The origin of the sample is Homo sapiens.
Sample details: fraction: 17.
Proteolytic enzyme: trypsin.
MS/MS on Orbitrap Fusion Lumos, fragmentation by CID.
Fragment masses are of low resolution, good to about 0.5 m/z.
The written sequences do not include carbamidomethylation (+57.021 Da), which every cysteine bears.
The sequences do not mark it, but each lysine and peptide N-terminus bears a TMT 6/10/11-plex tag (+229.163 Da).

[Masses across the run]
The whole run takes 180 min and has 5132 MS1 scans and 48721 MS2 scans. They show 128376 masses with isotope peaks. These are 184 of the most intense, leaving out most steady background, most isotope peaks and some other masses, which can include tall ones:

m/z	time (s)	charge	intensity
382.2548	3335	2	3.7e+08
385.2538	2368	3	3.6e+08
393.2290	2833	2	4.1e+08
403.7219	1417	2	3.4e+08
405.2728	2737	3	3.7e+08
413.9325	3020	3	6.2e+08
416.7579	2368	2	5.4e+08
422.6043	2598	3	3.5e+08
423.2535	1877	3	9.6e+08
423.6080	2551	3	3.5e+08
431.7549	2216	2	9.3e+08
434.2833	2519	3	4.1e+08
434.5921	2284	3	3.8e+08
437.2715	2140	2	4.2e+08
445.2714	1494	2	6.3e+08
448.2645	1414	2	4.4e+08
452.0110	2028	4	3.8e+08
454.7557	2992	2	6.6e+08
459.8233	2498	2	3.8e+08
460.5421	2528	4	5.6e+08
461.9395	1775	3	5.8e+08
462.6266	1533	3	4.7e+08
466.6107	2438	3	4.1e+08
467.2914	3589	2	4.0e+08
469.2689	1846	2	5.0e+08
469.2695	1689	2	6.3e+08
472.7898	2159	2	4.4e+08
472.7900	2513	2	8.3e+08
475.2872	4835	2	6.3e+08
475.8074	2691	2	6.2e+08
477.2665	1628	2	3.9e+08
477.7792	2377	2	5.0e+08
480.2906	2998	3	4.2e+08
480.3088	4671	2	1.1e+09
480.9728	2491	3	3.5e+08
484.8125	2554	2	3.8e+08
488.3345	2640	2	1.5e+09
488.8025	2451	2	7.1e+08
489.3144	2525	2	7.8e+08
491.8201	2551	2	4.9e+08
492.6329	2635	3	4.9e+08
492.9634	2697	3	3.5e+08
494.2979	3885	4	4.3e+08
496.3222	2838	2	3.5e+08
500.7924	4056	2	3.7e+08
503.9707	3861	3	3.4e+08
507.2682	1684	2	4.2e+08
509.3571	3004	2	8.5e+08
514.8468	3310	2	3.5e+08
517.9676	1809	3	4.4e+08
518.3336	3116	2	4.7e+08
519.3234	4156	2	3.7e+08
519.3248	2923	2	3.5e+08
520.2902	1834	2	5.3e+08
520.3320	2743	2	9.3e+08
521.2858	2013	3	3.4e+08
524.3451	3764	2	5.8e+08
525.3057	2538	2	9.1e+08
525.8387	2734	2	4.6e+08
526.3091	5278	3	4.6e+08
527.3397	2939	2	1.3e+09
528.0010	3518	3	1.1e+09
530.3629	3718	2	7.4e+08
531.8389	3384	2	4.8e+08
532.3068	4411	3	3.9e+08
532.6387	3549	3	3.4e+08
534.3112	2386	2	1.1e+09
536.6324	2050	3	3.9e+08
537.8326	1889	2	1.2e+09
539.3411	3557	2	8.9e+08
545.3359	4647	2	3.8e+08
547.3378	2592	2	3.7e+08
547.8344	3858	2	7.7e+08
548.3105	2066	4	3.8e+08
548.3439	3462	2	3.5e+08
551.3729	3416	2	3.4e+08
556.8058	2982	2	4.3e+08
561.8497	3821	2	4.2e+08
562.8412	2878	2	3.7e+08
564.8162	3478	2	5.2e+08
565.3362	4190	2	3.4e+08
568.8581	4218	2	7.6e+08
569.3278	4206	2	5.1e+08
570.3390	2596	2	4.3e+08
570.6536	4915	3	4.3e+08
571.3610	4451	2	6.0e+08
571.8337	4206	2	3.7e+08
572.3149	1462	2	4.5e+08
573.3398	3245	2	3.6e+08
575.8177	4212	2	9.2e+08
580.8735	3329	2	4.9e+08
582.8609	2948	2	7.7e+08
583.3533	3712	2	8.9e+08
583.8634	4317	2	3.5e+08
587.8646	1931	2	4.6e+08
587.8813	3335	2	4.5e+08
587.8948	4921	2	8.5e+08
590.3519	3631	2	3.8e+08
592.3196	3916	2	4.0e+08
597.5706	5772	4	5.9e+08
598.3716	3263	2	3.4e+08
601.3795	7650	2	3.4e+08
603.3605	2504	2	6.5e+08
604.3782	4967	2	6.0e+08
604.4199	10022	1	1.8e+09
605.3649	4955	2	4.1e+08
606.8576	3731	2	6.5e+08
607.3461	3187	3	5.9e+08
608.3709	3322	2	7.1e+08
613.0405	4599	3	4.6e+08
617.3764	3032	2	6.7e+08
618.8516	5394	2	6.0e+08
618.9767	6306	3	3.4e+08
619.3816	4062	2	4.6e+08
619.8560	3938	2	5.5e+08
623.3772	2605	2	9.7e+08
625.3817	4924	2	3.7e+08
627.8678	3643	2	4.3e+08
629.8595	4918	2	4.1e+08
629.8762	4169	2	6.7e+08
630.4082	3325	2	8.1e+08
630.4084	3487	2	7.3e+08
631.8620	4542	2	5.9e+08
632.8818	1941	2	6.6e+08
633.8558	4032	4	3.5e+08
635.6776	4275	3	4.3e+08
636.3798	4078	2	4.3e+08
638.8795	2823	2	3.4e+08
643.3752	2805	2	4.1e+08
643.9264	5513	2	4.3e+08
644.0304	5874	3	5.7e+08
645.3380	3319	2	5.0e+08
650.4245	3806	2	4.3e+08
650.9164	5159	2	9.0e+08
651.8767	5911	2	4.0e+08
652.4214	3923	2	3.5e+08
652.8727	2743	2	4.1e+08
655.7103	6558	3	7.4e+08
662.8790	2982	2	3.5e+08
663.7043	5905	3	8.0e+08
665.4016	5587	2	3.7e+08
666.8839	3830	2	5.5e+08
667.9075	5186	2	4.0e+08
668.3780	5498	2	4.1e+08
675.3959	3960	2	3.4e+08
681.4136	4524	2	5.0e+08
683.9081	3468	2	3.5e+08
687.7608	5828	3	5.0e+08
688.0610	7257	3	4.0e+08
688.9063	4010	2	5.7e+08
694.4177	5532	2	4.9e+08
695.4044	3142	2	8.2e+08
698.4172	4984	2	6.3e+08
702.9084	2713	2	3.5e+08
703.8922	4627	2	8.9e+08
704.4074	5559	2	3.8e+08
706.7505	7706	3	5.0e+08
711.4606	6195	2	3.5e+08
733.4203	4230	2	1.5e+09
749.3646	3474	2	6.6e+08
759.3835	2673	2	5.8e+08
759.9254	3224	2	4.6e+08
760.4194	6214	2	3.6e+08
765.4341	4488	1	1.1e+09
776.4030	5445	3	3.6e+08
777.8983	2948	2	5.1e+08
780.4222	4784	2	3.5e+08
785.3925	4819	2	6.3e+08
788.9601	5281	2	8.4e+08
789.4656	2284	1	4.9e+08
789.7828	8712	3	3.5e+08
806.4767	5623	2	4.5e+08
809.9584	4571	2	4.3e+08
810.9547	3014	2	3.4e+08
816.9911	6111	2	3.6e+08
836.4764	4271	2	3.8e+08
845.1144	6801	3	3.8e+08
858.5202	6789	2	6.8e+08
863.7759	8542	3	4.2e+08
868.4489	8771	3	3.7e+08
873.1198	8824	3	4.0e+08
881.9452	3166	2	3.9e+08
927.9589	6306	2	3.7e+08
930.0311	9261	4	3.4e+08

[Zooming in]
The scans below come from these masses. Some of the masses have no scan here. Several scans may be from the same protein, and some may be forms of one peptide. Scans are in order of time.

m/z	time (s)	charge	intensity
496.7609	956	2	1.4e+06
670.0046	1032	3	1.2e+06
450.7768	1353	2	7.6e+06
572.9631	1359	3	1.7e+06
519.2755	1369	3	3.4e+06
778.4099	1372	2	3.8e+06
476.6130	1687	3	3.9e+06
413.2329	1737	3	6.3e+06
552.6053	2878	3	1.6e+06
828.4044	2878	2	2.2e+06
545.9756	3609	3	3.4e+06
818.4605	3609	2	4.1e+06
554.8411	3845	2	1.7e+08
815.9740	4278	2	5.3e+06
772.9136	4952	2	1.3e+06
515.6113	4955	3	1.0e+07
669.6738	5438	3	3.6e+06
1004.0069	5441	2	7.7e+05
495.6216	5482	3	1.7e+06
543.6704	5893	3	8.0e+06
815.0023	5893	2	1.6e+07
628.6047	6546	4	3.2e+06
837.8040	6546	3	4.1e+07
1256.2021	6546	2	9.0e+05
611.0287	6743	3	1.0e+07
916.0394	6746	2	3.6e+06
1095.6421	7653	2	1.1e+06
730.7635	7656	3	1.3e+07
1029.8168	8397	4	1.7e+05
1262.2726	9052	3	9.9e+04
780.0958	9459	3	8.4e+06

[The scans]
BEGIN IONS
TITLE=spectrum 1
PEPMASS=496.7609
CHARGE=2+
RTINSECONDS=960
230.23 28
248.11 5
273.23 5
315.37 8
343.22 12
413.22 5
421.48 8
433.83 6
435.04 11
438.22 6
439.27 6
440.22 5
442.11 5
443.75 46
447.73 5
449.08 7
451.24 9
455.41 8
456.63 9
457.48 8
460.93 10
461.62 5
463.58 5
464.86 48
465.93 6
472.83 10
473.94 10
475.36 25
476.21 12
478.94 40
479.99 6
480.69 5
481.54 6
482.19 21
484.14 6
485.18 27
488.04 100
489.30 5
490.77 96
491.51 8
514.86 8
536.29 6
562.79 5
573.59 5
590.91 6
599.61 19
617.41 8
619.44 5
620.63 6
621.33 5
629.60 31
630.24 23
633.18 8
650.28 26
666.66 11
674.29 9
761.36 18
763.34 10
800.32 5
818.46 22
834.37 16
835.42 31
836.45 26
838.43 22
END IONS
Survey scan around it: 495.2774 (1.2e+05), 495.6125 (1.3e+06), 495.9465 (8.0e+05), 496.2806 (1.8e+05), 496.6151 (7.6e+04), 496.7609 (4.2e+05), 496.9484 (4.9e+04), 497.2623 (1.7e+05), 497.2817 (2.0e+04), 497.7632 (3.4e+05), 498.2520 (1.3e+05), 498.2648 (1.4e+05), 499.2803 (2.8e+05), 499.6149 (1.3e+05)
Top candidate: INCGSGR (prob. 0.99)
Interpreted peaks:
488.04,precursor-H2O++
650.28,y(6)
818.46,b(6)
761.36,b(5)
343.22,b(1)
674.29,b(4)
633.18,y(6)-NH3
315.37,a(1)
617.41,b(3)
536.29,y(5)
439.27,b(2)-H2O
800.32,b(6)-H2O

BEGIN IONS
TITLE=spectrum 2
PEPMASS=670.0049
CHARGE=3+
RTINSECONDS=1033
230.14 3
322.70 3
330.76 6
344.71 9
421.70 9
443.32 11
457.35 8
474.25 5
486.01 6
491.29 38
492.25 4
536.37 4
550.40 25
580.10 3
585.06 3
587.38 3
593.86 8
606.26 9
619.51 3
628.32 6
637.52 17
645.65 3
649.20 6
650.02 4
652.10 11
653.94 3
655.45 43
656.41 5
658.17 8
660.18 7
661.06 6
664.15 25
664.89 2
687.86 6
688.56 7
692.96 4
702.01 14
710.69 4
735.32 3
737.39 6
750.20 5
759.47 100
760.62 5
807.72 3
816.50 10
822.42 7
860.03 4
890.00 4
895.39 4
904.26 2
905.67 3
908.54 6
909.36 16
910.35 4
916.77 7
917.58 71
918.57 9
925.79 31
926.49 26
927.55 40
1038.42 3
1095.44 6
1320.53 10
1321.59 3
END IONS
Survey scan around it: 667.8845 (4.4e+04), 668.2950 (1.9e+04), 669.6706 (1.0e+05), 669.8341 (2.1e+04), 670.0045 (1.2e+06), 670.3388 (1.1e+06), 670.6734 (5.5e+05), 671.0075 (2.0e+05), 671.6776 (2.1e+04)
Top candidate: KTPGAGESSEDNSDR (prob. 0.99)
Interpreted peaks:
759.47,b(11)++
917.58,b(14)++
491.29,y(4)
550.40,b(7)++
664.15,precursor-H2O+++
637.52,b(9)++
909.36,y(8)
702.01,b(10)++
652.10,y(13)-H2O++ or y(13)-NH3++
816.50,b(12)++
1320.53,y(13)
344.71,b(2)++
421.70,b(4)++
606.26,y(5)
593.86,b(8)++
457.35,b(5)++
822.42,y(7)
688.56,b(2)
486.01,b(6)++
1095.44,y(10)
474.25,y(4)-NH3
492.25,y(4) 13C
860.03,b(13)++
910.35,y(8) 13C
587.38,b(1)
1321.59,y(13) 13C
735.32,y(6)
1038.42,y(9)

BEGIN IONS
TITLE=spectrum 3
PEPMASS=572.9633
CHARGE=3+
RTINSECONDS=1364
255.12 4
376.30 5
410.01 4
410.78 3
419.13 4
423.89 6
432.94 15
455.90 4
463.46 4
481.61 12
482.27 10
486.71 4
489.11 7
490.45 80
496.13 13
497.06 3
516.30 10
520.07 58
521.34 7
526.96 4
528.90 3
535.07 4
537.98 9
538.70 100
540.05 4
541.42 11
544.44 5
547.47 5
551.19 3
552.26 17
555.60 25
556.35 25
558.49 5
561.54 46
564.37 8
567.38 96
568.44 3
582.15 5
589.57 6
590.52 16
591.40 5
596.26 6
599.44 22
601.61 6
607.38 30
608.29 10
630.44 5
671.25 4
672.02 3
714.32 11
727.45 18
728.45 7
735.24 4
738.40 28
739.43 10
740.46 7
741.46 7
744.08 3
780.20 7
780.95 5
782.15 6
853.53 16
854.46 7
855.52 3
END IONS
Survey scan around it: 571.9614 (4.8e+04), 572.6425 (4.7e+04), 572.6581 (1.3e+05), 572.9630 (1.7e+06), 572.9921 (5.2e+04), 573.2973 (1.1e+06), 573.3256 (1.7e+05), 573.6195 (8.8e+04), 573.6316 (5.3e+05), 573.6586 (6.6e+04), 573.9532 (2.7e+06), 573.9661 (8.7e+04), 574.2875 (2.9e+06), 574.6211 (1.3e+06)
Top candidate: TANPNHDMSGSK (prob. 0.99)
Interpreted peaks:
490.45,b(7)++
607.38,y(4)
738.40,y(5)
555.60,b(8)++
599.44,b(9)++
727.45,b(5)
853.53,y(6)
590.52,b(9)-H2O++
432.94,b(6)++
496.13,y(7)++
739.43,y(5) 13C
516.30,b(3)
608.29,y(4) 13C
854.46,y(6) 13C
728.45,b(5) 13C
376.30,y(1)

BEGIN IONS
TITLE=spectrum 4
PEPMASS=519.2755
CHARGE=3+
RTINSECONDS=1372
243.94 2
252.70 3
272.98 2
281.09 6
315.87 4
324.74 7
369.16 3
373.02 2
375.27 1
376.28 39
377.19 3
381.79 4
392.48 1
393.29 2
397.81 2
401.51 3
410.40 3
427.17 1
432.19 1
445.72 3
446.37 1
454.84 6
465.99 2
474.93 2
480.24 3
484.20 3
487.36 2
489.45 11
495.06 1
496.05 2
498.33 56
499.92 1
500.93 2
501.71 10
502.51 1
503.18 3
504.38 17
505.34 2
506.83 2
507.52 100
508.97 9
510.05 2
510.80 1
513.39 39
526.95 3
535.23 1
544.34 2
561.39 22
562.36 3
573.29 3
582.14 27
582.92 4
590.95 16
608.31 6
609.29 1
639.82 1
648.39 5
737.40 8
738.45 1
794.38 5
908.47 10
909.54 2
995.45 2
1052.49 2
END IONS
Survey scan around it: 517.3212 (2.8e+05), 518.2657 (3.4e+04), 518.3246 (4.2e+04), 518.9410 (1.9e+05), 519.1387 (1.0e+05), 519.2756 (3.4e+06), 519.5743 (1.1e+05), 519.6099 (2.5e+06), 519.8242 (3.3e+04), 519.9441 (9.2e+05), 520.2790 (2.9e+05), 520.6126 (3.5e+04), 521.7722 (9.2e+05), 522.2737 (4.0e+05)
Top candidate: YSQEGNSGQK (prob. 0.99)
Interpreted peaks:
498.33,b(7)++
376.28,y(1)
513.39,precursor-H2O+++
582.14,y(9)++ or b(9)-H2O++
561.39,y(3)
504.38,y(2)
590.95,b(9)++
489.45,b(7)-H2O++
908.47,b(6)
737.40,b(4)
324.74,y(4)++
608.31,b(3)
454.84,b(6)++
794.38,b(5)
648.39,y(4)
381.79,y(5)++
377.19,y(1) 13C
252.70,y(2)++
410.40,y(6)++
526.95,b(8)++
573.29,y(9)-H2O++
480.24,b(2)
562.36,y(3) 13C
445.72,b(6)-H2O++
474.93,y(7)++
487.36,y(2)-NH3
909.54,b(6) 13C
544.34,y(3)-NH3
995.45,b(7)
505.34,y(2) 13C
1052.49,b(8)
609.29,b(3) 13C
738.45,b(4) 13C

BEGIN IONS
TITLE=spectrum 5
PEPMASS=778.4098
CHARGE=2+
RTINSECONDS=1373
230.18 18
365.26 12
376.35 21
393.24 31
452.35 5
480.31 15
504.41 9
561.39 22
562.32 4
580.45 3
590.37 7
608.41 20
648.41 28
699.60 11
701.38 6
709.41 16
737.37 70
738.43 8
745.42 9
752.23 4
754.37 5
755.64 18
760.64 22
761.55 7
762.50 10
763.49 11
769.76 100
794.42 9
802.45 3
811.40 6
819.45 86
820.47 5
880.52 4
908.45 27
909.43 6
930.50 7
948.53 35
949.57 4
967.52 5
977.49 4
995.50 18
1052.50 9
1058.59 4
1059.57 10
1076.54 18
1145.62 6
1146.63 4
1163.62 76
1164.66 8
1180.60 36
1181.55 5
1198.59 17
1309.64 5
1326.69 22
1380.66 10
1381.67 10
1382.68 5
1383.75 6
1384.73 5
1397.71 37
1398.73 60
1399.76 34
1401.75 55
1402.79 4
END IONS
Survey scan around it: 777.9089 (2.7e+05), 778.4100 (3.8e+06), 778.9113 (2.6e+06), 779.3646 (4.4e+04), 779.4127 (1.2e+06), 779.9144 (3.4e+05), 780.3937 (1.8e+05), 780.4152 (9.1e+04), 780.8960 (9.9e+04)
The same neutral mass as scan 4, in a different charge state and at about the same time. The peaks in common include scan 4's b(5), b(6), b(7), b(8), y(1), y(2), y(3) and y(4).
Top candidate: YSQEGNSGQK (prob. 0.99)
Interpreted peaks:
769.76,precursor-H2O++
819.45,y(6)
1163.62,y(9)
737.37,b(4)
1180.60,b(9)
948.53,y(7)
393.24,b(1)
648.41,y(4)
908.45,b(6)
561.39,y(3)
376.35,y(1)
608.41,b(3)
1076.54,y(8)
995.50,b(7)
709.41,a(4)
480.31,b(2)
365.26,a(1)
1059.57,y(8)-NH3
762.50,y(5)
1052.50,b(8)
794.42,b(5)
504.41,y(2)
745.42,y(5)-NH3
738.43,b(4) 13C
1164.66,y(9) 13C
590.37,b(3)-H2O
930.50,y(7)-H2O
1145.62,y(9)-H2O
909.43,b(6) 13C
1181.55,b(9) 13C
452.35,a(2)
967.52,a(7)
820.47,y(6) 13C
1058.59,y(8)-H2O
977.49,b(7)-H2O
562.32,y(3) 13C
949.57,y(7) 13C
880.52,a(6)
580.45,a(3)
802.45,y(6)-NH3

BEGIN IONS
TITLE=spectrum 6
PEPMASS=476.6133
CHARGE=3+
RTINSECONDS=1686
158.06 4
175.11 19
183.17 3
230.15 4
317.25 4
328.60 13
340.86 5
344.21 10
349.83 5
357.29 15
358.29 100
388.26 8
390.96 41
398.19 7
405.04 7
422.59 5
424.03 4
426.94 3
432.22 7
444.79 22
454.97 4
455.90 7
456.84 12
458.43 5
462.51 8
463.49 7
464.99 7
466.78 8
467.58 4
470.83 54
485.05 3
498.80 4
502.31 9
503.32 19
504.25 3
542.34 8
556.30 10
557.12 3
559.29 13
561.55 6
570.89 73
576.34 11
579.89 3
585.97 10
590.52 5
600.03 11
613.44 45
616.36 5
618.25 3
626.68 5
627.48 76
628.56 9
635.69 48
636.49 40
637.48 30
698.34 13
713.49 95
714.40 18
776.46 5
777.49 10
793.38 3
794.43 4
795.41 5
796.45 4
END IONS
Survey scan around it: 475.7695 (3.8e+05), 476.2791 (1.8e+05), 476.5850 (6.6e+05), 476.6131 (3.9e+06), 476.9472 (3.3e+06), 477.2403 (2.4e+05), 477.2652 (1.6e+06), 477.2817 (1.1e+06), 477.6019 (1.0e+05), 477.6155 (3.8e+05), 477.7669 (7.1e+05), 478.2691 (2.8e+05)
Top candidate: SANGRPLASGIR (prob. 0.99)
Interpreted peaks:
358.29,b(5)++
713.49,y(7)
627.48,b(11)++
570.89,b(10)++
470.83,precursor-H2O+++
503.32,y(5)
175.11,y(1)
714.40,y(7) 13C
357.29,y(7)++
698.34,b(5)-NH3
559.29,b(4)
556.30,y(11)++
502.31,b(3)
388.26,b(2)
432.22,y(4)
616.36,y(6)
498.80,b(8)++
317.25,b(1)
504.25,y(5) 13C

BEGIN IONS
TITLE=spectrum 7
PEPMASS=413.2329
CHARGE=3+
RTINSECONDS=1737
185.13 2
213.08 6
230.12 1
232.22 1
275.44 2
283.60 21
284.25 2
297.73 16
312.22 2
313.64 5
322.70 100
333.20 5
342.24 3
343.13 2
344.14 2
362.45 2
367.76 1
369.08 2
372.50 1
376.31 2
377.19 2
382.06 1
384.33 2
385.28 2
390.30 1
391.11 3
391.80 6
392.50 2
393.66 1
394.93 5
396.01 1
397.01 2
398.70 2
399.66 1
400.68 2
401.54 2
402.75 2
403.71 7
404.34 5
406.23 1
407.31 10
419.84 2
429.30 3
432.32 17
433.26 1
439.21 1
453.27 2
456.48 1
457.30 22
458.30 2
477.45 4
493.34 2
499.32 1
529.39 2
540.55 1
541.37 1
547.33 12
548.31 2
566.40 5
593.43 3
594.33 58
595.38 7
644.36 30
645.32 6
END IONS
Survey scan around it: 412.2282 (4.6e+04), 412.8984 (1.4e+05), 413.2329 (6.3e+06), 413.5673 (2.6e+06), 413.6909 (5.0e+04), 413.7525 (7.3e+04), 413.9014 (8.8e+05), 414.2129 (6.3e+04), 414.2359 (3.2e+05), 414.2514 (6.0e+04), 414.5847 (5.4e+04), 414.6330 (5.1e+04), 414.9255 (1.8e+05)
Top candidate: NLHPDVTGR (prob. 0.99)
Interpreted peaks:
322.70,y(6)++
594.33,b(3)
644.36,y(6)
457.30,b(2)
432.32,y(4)
297.73,b(3)++
547.33,y(5)
407.31,precursor-H2O+++
403.71,b(5)++
595.38,b(3) 13C
645.32,y(6) 13C
333.20,y(3)
566.40,a(3)
429.30,a(2)
458.30,b(2) 13C
548.31,y(5) 13C
433.26,y(4) 13C

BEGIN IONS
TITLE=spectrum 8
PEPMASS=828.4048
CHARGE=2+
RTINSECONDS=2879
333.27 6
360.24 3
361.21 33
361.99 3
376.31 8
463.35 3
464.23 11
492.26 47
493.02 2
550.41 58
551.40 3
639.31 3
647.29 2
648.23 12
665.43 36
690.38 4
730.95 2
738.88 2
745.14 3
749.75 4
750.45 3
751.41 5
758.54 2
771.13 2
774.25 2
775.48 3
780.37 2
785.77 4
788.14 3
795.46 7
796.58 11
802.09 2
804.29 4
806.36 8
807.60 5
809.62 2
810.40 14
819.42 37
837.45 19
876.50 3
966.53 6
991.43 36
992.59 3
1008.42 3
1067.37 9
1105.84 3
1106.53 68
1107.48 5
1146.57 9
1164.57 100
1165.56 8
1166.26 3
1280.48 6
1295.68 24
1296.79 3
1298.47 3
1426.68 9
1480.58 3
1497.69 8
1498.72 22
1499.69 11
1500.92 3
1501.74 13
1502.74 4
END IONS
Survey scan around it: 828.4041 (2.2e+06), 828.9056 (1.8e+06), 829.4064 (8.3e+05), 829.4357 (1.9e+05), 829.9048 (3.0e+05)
Top candidate: MMPTEGDDSSK (prob. 0.99)
Interpreted peaks:
1164.57,y(9)
1106.53,b(8)
550.41,y(3)
492.26,b(2)
991.43,b(7)
665.43,y(4)
361.21,b(1)
1295.68,y(10)
837.45,y(6)
648.23,y(10)++ or y(4)-NH3
464.23,a(2)
1146.57,y(9)-H2O
1067.37,y(8)
376.31,y(1)
966.53,y(7)
333.27,a(1)
1280.48,b(10)
1107.48,b(8) 13C
690.38,b(4)
463.35,y(2)
876.50,b(6)
992.59,b(7) 13C
1296.79,y(10) 13C
551.40,y(3) 13C
780.37,y(5)
647.29,y(4)-H2O

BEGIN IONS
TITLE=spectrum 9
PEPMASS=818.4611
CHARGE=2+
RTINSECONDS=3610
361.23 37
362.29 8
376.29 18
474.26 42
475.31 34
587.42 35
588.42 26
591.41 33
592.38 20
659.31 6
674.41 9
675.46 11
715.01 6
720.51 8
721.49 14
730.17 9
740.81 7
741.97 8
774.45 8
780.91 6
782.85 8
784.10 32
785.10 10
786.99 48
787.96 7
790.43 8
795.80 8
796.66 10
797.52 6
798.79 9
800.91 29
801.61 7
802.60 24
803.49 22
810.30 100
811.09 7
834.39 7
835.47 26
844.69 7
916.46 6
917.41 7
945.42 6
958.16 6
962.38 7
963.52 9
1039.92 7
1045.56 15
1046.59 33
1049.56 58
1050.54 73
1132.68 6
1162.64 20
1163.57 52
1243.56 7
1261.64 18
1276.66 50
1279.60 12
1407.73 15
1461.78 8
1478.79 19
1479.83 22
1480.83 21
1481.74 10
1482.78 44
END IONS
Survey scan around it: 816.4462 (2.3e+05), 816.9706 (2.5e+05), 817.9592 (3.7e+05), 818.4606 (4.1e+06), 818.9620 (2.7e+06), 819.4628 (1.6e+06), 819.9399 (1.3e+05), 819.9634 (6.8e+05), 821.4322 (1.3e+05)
Top candidate: MLLSQNESQK (prob. 0.99)
Interpreted peaks:
810.30,precursor-NH3++
1049.56,y(7)
474.26,b(2)
361.23,b(1)
587.42,b(3)
591.41,y(3)
802.60,b(5)
1162.64,y(8)
376.29,y(1)
1045.56,b(7)
674.41,b(4)
720.51,y(4)
362.29,b(1) 13C
774.45,a(5)
1243.56,b(9)-NH3
834.39,y(5)
962.38,y(6)
945.42,y(6)-NH3
1132.68,b(8)
916.46,b(6)

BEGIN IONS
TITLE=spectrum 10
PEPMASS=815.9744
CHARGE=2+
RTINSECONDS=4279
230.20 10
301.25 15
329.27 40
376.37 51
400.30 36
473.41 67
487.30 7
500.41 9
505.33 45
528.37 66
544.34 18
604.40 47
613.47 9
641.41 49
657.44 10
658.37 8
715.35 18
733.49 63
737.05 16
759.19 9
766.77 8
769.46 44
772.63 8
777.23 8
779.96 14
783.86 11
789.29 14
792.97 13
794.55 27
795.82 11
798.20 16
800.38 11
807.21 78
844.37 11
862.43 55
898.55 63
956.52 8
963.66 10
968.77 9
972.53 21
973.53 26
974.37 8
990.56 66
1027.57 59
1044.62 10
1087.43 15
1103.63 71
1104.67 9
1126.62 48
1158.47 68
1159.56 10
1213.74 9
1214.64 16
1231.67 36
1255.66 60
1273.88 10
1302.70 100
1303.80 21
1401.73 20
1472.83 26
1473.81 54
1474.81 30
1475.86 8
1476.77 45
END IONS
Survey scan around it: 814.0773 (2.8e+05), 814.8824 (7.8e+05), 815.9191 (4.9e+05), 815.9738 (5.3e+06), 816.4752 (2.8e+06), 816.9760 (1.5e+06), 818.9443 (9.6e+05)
Top candidate: VAQLQEEVEK (prob. 0.99)
Interpreted peaks:
1302.70,y(9)
807.21,precursor-H2O++
1103.63,y(7)
528.37,b(3)
990.56,y(6)
733.49,y(4)
898.55,b(6)
1255.66,b(9)
1027.57,b(7)
862.43,y(5)
376.37,y(1)
641.41,b(4)
1126.62,b(8)
604.40,y(3)
505.33,y(2)
769.46,b(5)
329.27,b(1)
1231.67,y(8)
400.30,b(2)
973.53,y(6)-NH3
972.53,y(6)-H2O
1303.80,y(9) 13C
715.35,y(4)-H2O
1214.64,y(8)-NH3
301.25,a(1)
1104.67,y(7) 13C
500.41,a(3)
613.47,a(4)
1213.74,y(8)-H2O
974.37,y(6)-NH3 13C
487.30,y(2)-H2O

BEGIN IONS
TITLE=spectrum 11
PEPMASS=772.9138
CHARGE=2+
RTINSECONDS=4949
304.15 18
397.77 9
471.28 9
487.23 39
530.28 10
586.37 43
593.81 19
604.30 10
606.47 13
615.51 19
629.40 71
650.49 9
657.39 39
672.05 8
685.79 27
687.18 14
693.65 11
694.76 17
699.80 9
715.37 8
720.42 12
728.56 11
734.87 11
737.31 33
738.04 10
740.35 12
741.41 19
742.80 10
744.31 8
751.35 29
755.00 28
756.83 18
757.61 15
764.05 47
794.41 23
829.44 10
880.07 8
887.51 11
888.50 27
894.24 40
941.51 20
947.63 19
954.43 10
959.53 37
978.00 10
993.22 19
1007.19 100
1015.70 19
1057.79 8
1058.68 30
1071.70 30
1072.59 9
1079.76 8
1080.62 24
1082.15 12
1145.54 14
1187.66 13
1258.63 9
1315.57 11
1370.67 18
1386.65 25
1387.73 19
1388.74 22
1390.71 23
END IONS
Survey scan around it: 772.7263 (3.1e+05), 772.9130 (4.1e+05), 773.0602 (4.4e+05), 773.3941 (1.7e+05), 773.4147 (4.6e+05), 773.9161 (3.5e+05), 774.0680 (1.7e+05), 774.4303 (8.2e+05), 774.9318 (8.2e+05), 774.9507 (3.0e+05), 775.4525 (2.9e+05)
Top candidate: GAEVAHFMNALR (prob. 0.99)
Interpreted peaks:
629.40,a(5) or b(10)++
764.05,precursor-H2O++
586.37,b(4)
487.23,b(3)
657.39,b(5)
959.53,y(8)
1058.68,y(9)
751.35,y(6)
888.50,y(7)
794.41,b(6)
941.51,b(7)
1370.67,b(11)
1187.66,y(10)
604.30,y(5)
1258.63,y(11)

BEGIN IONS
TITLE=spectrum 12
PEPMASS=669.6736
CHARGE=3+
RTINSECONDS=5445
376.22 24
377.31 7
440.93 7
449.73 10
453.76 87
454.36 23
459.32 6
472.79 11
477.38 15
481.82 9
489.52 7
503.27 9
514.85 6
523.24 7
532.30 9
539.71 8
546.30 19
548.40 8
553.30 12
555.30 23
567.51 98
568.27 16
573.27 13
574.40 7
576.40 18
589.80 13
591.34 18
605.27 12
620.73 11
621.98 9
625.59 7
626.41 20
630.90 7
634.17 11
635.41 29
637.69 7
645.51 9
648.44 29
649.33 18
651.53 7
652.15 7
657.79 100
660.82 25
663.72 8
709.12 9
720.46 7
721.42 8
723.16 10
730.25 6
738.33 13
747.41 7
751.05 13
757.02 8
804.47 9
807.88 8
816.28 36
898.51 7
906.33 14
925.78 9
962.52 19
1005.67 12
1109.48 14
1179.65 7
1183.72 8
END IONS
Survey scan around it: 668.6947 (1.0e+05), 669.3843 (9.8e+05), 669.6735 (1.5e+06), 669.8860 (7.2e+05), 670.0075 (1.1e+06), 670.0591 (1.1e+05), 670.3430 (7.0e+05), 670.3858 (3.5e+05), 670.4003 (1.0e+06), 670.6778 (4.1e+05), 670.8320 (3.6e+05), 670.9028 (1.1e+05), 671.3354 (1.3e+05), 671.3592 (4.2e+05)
Top candidate: MVSEAGTGFCFNTK (prob. 0.99)
Interpreted peaks:
657.79,y(10)-NH3++ or y(10)-H2O++
816.28,b(13)++
635.41,b(10)++
376.22,y(1)
555.30,b(9)++
626.41,b(10)-H2O++
962.52,b(8)
546.30,b(9)-H2O++
591.34,y(3)
477.38,y(2)
1109.48,b(9)
738.33,y(4)
573.27,y(3)-H2O
472.79,b(8)-H2O++
449.73,y(5)++
709.12,b(11)++
481.82,b(8)++
804.47,b(6)
721.42,y(4)-NH3
757.02,b(12)-H2O++
663.72,precursor-H2O+++
377.31,y(1) 13C
523.24,y(6)++
630.90,y(9)++
720.46,y(4)-H2O
747.41,b(5)
898.51,y(5)
459.32,y(2)-H2O

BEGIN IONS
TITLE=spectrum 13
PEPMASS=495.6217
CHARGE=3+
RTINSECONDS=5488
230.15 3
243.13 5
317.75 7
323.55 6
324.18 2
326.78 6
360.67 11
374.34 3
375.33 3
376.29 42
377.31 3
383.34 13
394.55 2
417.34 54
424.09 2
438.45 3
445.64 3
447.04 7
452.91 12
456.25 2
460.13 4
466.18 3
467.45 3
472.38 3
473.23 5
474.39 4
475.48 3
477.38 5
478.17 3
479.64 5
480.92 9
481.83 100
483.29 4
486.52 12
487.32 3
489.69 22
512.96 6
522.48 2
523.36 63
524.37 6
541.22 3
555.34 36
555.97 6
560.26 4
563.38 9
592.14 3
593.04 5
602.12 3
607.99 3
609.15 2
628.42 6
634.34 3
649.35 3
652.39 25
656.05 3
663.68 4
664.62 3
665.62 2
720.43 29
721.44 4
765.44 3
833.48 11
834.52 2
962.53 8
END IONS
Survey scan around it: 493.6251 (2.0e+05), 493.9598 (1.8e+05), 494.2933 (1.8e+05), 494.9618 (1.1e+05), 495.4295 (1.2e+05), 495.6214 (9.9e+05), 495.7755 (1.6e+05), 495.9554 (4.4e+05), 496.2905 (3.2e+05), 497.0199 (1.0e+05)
Top candidate: SFQGALEFK (prob. 0.99)
Interpreted peaks:
481.83,b(7)++
523.36,y(2)
417.34,b(6)++
376.29,y(1)
555.34,b(8)++
720.43,b(5)
652.39,y(3)
489.69,precursor-H2O+++
383.34,y(4)++
833.48,b(6)
360.67,b(5)++
962.53,b(7)
524.37,y(2) 13C
721.44,b(5) 13C
649.35,b(4)
377.31,y(1) 13C
634.34,y(3)-H2O
765.44,y(4)
834.52,b(6) 13C

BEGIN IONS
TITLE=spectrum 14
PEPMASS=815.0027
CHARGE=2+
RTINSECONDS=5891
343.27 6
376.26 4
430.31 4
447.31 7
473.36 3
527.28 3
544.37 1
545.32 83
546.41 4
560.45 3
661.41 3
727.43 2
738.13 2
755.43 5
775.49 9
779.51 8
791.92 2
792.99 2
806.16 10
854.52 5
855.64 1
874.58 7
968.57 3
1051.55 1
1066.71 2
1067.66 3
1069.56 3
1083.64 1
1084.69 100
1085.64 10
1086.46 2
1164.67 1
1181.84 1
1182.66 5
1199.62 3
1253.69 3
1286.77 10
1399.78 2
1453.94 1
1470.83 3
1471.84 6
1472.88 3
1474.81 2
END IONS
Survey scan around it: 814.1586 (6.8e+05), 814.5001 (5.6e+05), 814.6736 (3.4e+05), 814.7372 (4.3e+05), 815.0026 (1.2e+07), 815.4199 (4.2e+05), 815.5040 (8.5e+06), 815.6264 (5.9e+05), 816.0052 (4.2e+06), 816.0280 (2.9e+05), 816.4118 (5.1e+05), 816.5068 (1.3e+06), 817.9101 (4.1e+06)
Top candidate: LSDPIVNTLAK (prob. 0.99)
Interpreted peaks:
1084.69,y(8)
545.32,b(3)
1286.77,y(10)
1085.64,y(8) 13C
806.16,precursor-H2O++
775.49,y(5)
447.31,y(2)
874.58,y(6)
343.27,b(1)
854.52,b(6)
755.43,b(5)
376.26,y(1)
546.41,b(3) 13C
1253.69,b(10)
1069.56,b(8)
527.28,b(3)-H2O
1199.62,y(9)
968.57,b(7)
560.45,y(3)
661.41,y(4)
1067.66,y(8)-NH3
727.43,a(5)
1066.71,y(8)-H2O
1164.67,b(9)-H2O
855.64,b(6) 13C
1051.55,b(8)-H2O

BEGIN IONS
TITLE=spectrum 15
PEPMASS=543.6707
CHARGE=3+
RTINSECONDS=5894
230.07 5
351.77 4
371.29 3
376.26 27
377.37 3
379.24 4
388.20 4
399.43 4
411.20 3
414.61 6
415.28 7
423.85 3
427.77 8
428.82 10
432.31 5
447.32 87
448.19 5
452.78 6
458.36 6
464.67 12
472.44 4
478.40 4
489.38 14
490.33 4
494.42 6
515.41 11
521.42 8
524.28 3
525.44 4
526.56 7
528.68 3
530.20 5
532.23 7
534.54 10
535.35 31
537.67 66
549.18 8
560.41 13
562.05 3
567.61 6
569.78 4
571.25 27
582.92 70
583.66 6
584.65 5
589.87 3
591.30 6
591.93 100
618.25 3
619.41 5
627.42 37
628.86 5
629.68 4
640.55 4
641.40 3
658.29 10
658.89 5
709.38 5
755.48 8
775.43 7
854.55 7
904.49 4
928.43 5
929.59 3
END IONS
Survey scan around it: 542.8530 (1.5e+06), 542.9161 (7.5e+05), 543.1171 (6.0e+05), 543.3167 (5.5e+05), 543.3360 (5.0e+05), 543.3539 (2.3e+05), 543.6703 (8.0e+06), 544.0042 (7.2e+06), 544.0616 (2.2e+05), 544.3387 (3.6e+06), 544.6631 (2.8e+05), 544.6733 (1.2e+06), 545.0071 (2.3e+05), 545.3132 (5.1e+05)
The same neutral mass as scan 14, at another charge and at about the same time. The peaks in common include that scan's b(5), b(6), y(1), y(2), y(3) and y(5).
Top candidate: LSDPIVNTLAK (prob. 0.99)
Interpreted peaks:
591.93,b(9)++
447.32,y(2)
582.92,b(9)-H2O++
537.67,precursor-H2O+++
627.42,b(10)++
535.35,b(8)++
376.26,y(1)
560.41,y(3)
428.82,y(6)-H2O++
755.48,b(5)
427.77,b(6)++
854.55,b(6)
775.43,y(5)
494.42,y(7)++
448.19,y(2) 13C
377.37,y(1) 13C

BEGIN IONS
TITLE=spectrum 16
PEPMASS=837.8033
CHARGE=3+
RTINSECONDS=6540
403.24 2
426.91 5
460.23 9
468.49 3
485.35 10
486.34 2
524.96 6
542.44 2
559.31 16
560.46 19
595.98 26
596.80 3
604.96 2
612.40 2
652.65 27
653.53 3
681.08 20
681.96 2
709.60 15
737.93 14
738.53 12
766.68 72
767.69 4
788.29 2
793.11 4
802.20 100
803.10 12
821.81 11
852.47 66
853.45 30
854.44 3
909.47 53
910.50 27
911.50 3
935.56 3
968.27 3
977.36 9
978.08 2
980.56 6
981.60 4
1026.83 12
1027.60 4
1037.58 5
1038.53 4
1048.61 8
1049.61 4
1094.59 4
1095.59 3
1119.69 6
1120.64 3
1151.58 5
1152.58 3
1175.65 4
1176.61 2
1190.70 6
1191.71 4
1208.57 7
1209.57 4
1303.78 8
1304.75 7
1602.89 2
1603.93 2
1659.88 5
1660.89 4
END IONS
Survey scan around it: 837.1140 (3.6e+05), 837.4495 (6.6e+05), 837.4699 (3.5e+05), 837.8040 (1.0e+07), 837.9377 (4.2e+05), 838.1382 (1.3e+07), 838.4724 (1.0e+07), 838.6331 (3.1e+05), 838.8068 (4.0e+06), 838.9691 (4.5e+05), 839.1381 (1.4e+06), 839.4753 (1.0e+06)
Top candidate: GVVGPGPAAIAALGGGGAGPPVVGGGGGR (prob. 0.99)
Interpreted peaks:
802.20,b(18)++
766.68,b(17)++
852.47,y(10)
909.47,y(11)
853.45,y(10) 13C
910.50,y(11) 13C
595.98,b(12)++ or y(16)-H2O++
681.08,b(14)++
560.46,b(11)++
559.31,y(7)
709.60,b(15)++
737.93,b(16)++
1026.83,b(23)++
485.35,b(3)
460.23,y(6)
977.36,b(22)++
1048.61,b(10)
1303.78,b(13)
1304.75,b(13) 13C
1208.57,y(16)
980.56,y(12)
1119.69,b(11)
1190.70,b(12)
1037.58,y(13)
1659.88,b(19)
426.91,y(10)++
1151.58,y(15)
1049.61,b(10) 13C
1094.59,y(14)
1660.89,b(19) 13C
1038.53,y(13) 13C
1191.71,b(12) 13C
793.11,b(18)-H2O++
981.60,y(12) 13C
1209.57,y(16) 13C
935.56,b(9)
1152.58,y(15) 13C
1120.64,b(11) 13C
1095.59,y(14) 13C
486.34,b(3) 13C
542.44,b(4)
1602.89,b(18)
403.24,y(5)
1603.93,b(18) 13C

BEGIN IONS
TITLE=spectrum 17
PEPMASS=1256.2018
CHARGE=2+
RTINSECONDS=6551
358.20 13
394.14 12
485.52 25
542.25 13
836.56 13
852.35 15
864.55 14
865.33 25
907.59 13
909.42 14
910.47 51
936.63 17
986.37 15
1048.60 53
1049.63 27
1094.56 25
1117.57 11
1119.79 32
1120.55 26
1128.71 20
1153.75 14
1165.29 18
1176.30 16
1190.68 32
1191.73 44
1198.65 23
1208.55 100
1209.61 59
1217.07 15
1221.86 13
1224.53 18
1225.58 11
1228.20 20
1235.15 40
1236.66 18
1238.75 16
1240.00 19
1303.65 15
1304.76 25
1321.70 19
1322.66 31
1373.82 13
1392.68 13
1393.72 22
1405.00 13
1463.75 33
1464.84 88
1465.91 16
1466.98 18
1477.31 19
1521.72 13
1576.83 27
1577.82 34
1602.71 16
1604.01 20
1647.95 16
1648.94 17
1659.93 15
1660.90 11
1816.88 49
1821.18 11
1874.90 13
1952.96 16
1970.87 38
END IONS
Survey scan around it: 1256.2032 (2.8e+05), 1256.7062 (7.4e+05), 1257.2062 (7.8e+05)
Same neutral mass as scan 16, in a different charge state and at about the same time. Shared peaks include scan 16's b(10), b(11), b(12), b(19), y(10), y(11), y(14) and y(16).
Top candidate: GVVGPGPAAIAALGGGGAGPPVVGGGGGR (prob. 0.90)
Interpreted peaks:
1208.55,y(16)
1209.61,y(16) 13C
1048.60,b(10)
1463.75,y(19)
1119.79,b(11)
1190.68,b(12)
1576.83,y(20)
1049.63,b(10) 13C
1094.56,y(14)
1321.70,y(17)
1648.94,y(21) 13C
1647.95,y(21)
1952.96,y(25)-NH3 or b(22)
852.35,y(10)
1303.65,b(13) or y(17)-H2O
1659.93,b(19)
864.55,b(8)
909.42,y(11)
907.59,a(9)
542.25,b(4) or y(7)-NH3
1392.68,y(18)
358.20,a(2)
836.56,a(8)
1660.90,b(19) 13C

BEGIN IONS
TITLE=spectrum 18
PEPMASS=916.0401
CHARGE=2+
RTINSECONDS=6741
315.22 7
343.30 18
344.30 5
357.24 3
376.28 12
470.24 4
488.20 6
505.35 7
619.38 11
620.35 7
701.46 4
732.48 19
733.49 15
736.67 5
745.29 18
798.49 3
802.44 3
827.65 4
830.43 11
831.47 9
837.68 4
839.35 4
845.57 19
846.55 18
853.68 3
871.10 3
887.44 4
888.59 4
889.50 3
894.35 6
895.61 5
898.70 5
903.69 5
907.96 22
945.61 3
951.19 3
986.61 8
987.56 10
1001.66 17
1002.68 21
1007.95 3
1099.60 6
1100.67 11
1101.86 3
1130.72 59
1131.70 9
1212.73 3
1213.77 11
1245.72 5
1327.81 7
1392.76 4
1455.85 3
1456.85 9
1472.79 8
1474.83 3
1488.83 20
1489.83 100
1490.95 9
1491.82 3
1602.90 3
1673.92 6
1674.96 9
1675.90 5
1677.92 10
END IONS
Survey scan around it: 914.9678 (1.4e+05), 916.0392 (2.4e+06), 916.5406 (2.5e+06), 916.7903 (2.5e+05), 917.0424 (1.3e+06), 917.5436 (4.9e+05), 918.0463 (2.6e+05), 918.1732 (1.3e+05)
Top candidate: LPFNEGVILNEK (prob. 0.99)
Interpreted peaks:
1130.72,y(8)
1488.83,y(11)
845.57,y(5)
732.48,y(4)
745.29,y(11)++
343.30,b(1)
1001.66,y(7)
376.28,y(1)
619.38,y(3)
830.43,b(5)
1131.70,y(8) 13C
986.61,b(7)
315.22,a(1)
505.35,y(2)
1099.60,b(8)
887.44,b(6)
827.65,y(5)-H2O
701.46,b(4)
1455.85,b(11)
802.44,a(5)
1212.73,b(9)

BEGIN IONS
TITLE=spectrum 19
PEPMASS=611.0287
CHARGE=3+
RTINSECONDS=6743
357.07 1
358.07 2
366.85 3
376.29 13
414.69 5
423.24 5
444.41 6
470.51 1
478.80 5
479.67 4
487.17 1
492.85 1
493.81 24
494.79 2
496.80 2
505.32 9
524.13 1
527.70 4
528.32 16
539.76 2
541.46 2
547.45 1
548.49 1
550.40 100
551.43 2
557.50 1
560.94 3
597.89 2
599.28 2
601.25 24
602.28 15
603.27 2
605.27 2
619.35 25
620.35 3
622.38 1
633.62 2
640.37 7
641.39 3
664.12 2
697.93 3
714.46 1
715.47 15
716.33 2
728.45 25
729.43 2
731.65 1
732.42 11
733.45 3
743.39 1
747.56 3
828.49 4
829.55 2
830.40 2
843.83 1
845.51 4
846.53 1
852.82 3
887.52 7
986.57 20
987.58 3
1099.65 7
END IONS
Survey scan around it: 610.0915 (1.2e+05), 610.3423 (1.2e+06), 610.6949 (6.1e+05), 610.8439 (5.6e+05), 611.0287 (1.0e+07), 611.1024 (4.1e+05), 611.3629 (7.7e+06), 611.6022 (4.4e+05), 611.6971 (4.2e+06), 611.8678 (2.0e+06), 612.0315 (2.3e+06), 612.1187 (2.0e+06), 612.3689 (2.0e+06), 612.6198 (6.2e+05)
Same neutral mass as scan 18, at another charge and at about the same time. Recurring here: that scan's b(6), b(7), b(8), y(1), y(2), y(3), y(4) and y(5).
Top candidate: LPFNEGVILNEK (prob. 0.99)
Interpreted peaks:
550.40,b(8)++
728.45,b(11)++
619.35,y(3)
493.81,b(7)++
986.57,b(7)
715.47,y(4)-NH3
376.29,y(1)
732.42,y(4)
505.32,y(2)
887.52,b(6)
1099.65,b(8)
444.41,b(6)++
828.49,y(5)-NH3
845.51,y(5)
987.58,b(7) 13C
733.45,y(4) 13C
620.35,y(3) 13C
366.85,y(4)++
716.33,y(4)-NH3 13C
829.55,y(5)-NH3 13C
846.53,y(5) 13C

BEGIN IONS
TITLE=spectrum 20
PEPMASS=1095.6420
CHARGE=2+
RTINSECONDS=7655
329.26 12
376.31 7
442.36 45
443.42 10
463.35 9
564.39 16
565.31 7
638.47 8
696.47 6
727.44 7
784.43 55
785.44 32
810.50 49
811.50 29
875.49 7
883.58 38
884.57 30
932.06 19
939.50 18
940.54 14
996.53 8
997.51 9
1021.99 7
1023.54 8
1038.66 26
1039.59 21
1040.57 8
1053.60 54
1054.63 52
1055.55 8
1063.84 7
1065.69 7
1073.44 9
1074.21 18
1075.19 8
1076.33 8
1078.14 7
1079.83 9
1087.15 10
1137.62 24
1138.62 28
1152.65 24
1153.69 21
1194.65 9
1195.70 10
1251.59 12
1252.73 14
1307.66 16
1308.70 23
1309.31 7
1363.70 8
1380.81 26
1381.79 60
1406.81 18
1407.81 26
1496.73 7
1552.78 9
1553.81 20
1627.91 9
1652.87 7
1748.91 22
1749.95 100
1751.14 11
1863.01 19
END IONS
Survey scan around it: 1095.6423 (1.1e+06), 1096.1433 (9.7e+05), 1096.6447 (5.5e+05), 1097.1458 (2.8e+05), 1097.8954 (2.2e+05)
Top candidate: VLPVGDEVVGIVGYTSK (prob. 0.99)
Interpreted peaks:
784.43,y(5)
1053.60,y(8)
810.50,b(6)
442.36,b(2)
883.58,y(6)
785.44,y(5) 13C
811.50,b(6) 13C
1380.81,y(11)
1038.66,b(8)
1137.62,b(9)
1152.65,y(9)
1748.91,y(15)
1153.69,y(9) 13C
1039.59,b(8) 13C
939.50,b(7)
1406.81,b(12)
564.39,y(3)
1307.66,b(11)
940.54,b(7) 13C
329.26,b(1)
443.42,b(2) 13C
463.35,y(2)
1552.78,y(13)
1194.65,b(10)
996.53,y(7)
638.47,b(4)
1363.70,y(11)-NH3
727.44,y(4)
565.31,y(3) 13C
376.31,y(1)

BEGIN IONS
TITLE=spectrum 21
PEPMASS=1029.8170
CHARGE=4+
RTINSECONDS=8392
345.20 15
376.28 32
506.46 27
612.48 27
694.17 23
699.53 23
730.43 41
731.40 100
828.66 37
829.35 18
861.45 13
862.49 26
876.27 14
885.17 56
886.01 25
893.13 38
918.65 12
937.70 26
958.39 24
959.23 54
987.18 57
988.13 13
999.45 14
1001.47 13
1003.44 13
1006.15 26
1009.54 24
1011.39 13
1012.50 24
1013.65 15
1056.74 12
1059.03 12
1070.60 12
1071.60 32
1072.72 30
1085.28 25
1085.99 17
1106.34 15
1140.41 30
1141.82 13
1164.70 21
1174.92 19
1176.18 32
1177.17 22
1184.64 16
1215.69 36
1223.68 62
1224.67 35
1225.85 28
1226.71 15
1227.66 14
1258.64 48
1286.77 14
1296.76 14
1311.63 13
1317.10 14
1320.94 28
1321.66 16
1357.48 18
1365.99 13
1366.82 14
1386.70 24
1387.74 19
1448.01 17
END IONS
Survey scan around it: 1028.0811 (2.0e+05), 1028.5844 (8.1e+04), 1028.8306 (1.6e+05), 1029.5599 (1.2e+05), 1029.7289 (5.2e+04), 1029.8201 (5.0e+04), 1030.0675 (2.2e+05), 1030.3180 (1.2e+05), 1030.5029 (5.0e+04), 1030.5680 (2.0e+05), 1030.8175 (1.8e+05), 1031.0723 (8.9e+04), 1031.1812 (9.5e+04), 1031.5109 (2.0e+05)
Top candidate: DPQEPIMKEEIFGPVLSVYVYPDDKYK (prob. 0.99)
Interpreted peaks:
1223.68,y(6)
987.18,b(13)++
885.17,b(11)++
828.66,b(10)++
1224.67,y(6) 13C
1176.18,b(17)-H2O++
376.28,y(1)
612.48,y(6)++
506.46,y(4)++
1085.28,b(15)++
1012.50,a(7)
1386.70,y(7)
694.17,y(7)++
699.53,b(8)++ or b(4)
1174.92,y(16)++
1387.74,y(7) 13C
345.20,b(1)
1011.39,y(4)
1141.82,b(16)++
1365.99,b(20)++

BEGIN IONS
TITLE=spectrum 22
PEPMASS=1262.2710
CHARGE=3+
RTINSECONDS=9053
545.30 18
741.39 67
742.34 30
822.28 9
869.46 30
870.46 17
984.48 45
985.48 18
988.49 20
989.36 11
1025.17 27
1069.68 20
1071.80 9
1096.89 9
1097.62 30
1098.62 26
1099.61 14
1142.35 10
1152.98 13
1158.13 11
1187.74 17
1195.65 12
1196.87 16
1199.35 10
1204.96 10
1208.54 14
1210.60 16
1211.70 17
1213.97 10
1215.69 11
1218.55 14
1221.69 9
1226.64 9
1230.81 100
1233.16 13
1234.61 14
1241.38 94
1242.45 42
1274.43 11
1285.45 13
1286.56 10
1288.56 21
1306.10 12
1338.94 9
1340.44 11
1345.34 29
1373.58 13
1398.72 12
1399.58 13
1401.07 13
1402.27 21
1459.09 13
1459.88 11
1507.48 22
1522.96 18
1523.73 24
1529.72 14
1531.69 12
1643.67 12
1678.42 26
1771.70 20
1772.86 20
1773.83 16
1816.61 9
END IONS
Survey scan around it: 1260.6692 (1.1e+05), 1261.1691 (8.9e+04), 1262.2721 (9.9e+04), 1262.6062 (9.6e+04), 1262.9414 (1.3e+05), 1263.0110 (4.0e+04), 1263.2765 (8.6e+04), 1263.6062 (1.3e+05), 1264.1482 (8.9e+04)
Top candidate: MPGQTEDPAELMLENYDTM(+15.99)YLLDQPVLEQR (prob. 0.90)
Interpreted peaks:
741.39,y(6)
984.48,y(8)
1097.62,y(9)
869.46,y(7)
742.34,y(6) 13C
1025.17,b(16)++
1098.62,y(9) 13C
1288.56,b(20)++
1771.70,b(14)
988.49,b(7)
1772.86,b(14) 13C
545.30,y(4)
1522.96,b(24)++
985.48,y(8) 13C
870.46,y(7) 13C
1210.60,y(10)
1529.72,b(12)
1401.07,b(22)++
1373.58,y(11)
1285.45,b(10)
1398.72,b(11)
989.36,b(7) 13C
1286.56,b(10) 13C

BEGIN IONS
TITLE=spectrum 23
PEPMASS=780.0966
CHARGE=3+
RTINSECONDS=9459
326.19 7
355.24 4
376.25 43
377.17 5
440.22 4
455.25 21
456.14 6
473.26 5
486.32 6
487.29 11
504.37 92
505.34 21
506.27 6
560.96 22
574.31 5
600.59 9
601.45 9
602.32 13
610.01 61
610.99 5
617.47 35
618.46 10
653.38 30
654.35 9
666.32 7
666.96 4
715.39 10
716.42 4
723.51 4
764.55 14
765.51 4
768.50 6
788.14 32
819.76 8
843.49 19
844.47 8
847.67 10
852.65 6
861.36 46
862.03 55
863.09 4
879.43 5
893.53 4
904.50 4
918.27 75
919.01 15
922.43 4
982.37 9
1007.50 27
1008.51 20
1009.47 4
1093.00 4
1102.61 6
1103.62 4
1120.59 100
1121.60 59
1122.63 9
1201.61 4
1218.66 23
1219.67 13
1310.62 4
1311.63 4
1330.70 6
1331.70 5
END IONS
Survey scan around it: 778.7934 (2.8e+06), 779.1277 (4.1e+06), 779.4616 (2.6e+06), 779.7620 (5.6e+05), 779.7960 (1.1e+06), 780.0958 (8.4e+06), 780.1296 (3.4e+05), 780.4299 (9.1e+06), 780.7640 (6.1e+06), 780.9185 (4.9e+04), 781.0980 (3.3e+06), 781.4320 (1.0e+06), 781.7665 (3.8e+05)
Top candidate: FEFPEQLPLDEFLQK (prob. 0.99)
Interpreted peaks:
1120.59,b(7)
504.37,y(2)
918.27,b(13)++
610.01,y(8)++
861.36,b(12)++
376.25,y(1)
617.47,y(3)
788.14,b(11)++
653.38,b(3)
1007.50,b(6)
1218.66,y(8)
560.96,b(7)++
505.34,y(2) 13C
843.49,y(12)++
764.55,y(4)
1219.67,y(8) 13C
487.29,y(2)-NH3
618.46,y(3) 13C
982.37,b(14)++
654.35,b(3) 13C
1102.61,b(7)-H2O
486.32,y(2)-H2O
1330.70,b(9)
879.43,b(5)
893.53,y(5)
723.51,b(10)++
765.51,y(4) 13C

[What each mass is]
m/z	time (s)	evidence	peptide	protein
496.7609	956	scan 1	INCGSGR	RBM12B
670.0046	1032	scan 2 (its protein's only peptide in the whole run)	KTPGAGESSEDNSDR	SNX29 (rests on one peptide)
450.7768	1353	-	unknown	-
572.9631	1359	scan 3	TANPNHDMSGSK	C18orf21
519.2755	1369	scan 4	YSQEGNSGQK	RBM12B
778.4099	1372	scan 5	YSQEGNSGQK	RBM12B
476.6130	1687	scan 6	SANGRPLASGIR	MTA2
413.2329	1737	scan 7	NLHPDVTGR	SKP2
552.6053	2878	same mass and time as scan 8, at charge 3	MMPTEGDDSSK	USP7
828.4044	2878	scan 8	MMPTEGDDSSK	USP7
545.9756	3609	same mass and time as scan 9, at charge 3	MLLSQNESQK	C18orf21
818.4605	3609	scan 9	MLLSQNESQK	C18orf21
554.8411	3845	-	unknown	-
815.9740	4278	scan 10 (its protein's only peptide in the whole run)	VAQLQEEVEK	PCNT (rests on one peptide)
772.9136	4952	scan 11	GAEVAHFMNALR	NT5E
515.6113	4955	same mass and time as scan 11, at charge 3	GAEVAHFMNALR	NT5E
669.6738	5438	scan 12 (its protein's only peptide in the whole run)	MVSEAGTGFCFNTK	MRPL33 (rests on one peptide)
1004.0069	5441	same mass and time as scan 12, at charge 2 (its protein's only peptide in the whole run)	MVSEAGTGFCFNTK	MRPL33 (rests on one peptide)
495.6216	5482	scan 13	SFQGALEFK	ABCB10
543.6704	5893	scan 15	LSDPIVNTLAK	SKP2
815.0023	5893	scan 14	LSDPIVNTLAK	SKP2
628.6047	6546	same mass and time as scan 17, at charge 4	GVVGPGPAAIAALGGGGAGPPVVGGGGGR	OSBP
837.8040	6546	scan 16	GVVGPGPAAIAALGGGGAGPPVVGGGGGR	OSBP
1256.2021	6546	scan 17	GVVGPGPAAIAALGGGGAGPPVVGGGGGR	OSBP
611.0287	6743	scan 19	LPFNEGVILNEK	ABCB10
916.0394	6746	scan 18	LPFNEGVILNEK	ABCB10
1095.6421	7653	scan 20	VLPVGDEVVGIVGYTSK	NT5E
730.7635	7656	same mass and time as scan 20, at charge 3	VLPVGDEVVGIVGYTSK	NT5E
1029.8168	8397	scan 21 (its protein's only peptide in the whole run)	DPQEPIMKEEIFGPVLSVYVYPDDKYK	ALDH4A1 (rests on one peptide)
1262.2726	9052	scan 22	MPGQTEDPAELMLENYDTM(+15.99)YLLDQPVLEQR	LAS1L
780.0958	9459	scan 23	FEFPEQLPLDEFLQK	USP7

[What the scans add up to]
- Scans 1, 4 and 5: 2 peptides of RNA-binding protein 12B (RBM12B, Q8IXT5). These scans cover residues 390-399 and 917-923 of its 1001 residues.
- Scans 3 and 9: 2 peptides of UPF0711 protein C18orf21 (C18orf21, Q32NC0). These scans cover residues 144-155 and 192-201 of its 220 residues.
- Scans 7, 14 and 15: 2 peptides of S-phase kinase-associated protein 2 (SKP2, Q13309). These scans cover residues 146-154 and 218-228 of its 424 residues.
- Scans 8 and 23: 2 peptides of Ubiquitin carboxyl-terminal hydrolase 7 (USP7, Q93009). These scans cover residues 244-254 and 425-439 of its 1102 residues.
- Scans 11 and 20: 2 peptides of 5'-nucleotidase (NT5E, P21589). These scans cover residues 98-109 and 163-179 of its 574 residues.
- Scans 13, 18 and 19: 2 peptides of ATP-binding cassette sub-family B member 10, mitochondrial (ABCB10, Q9NRK6). These scans cover residues 475-495 of its 738 residues.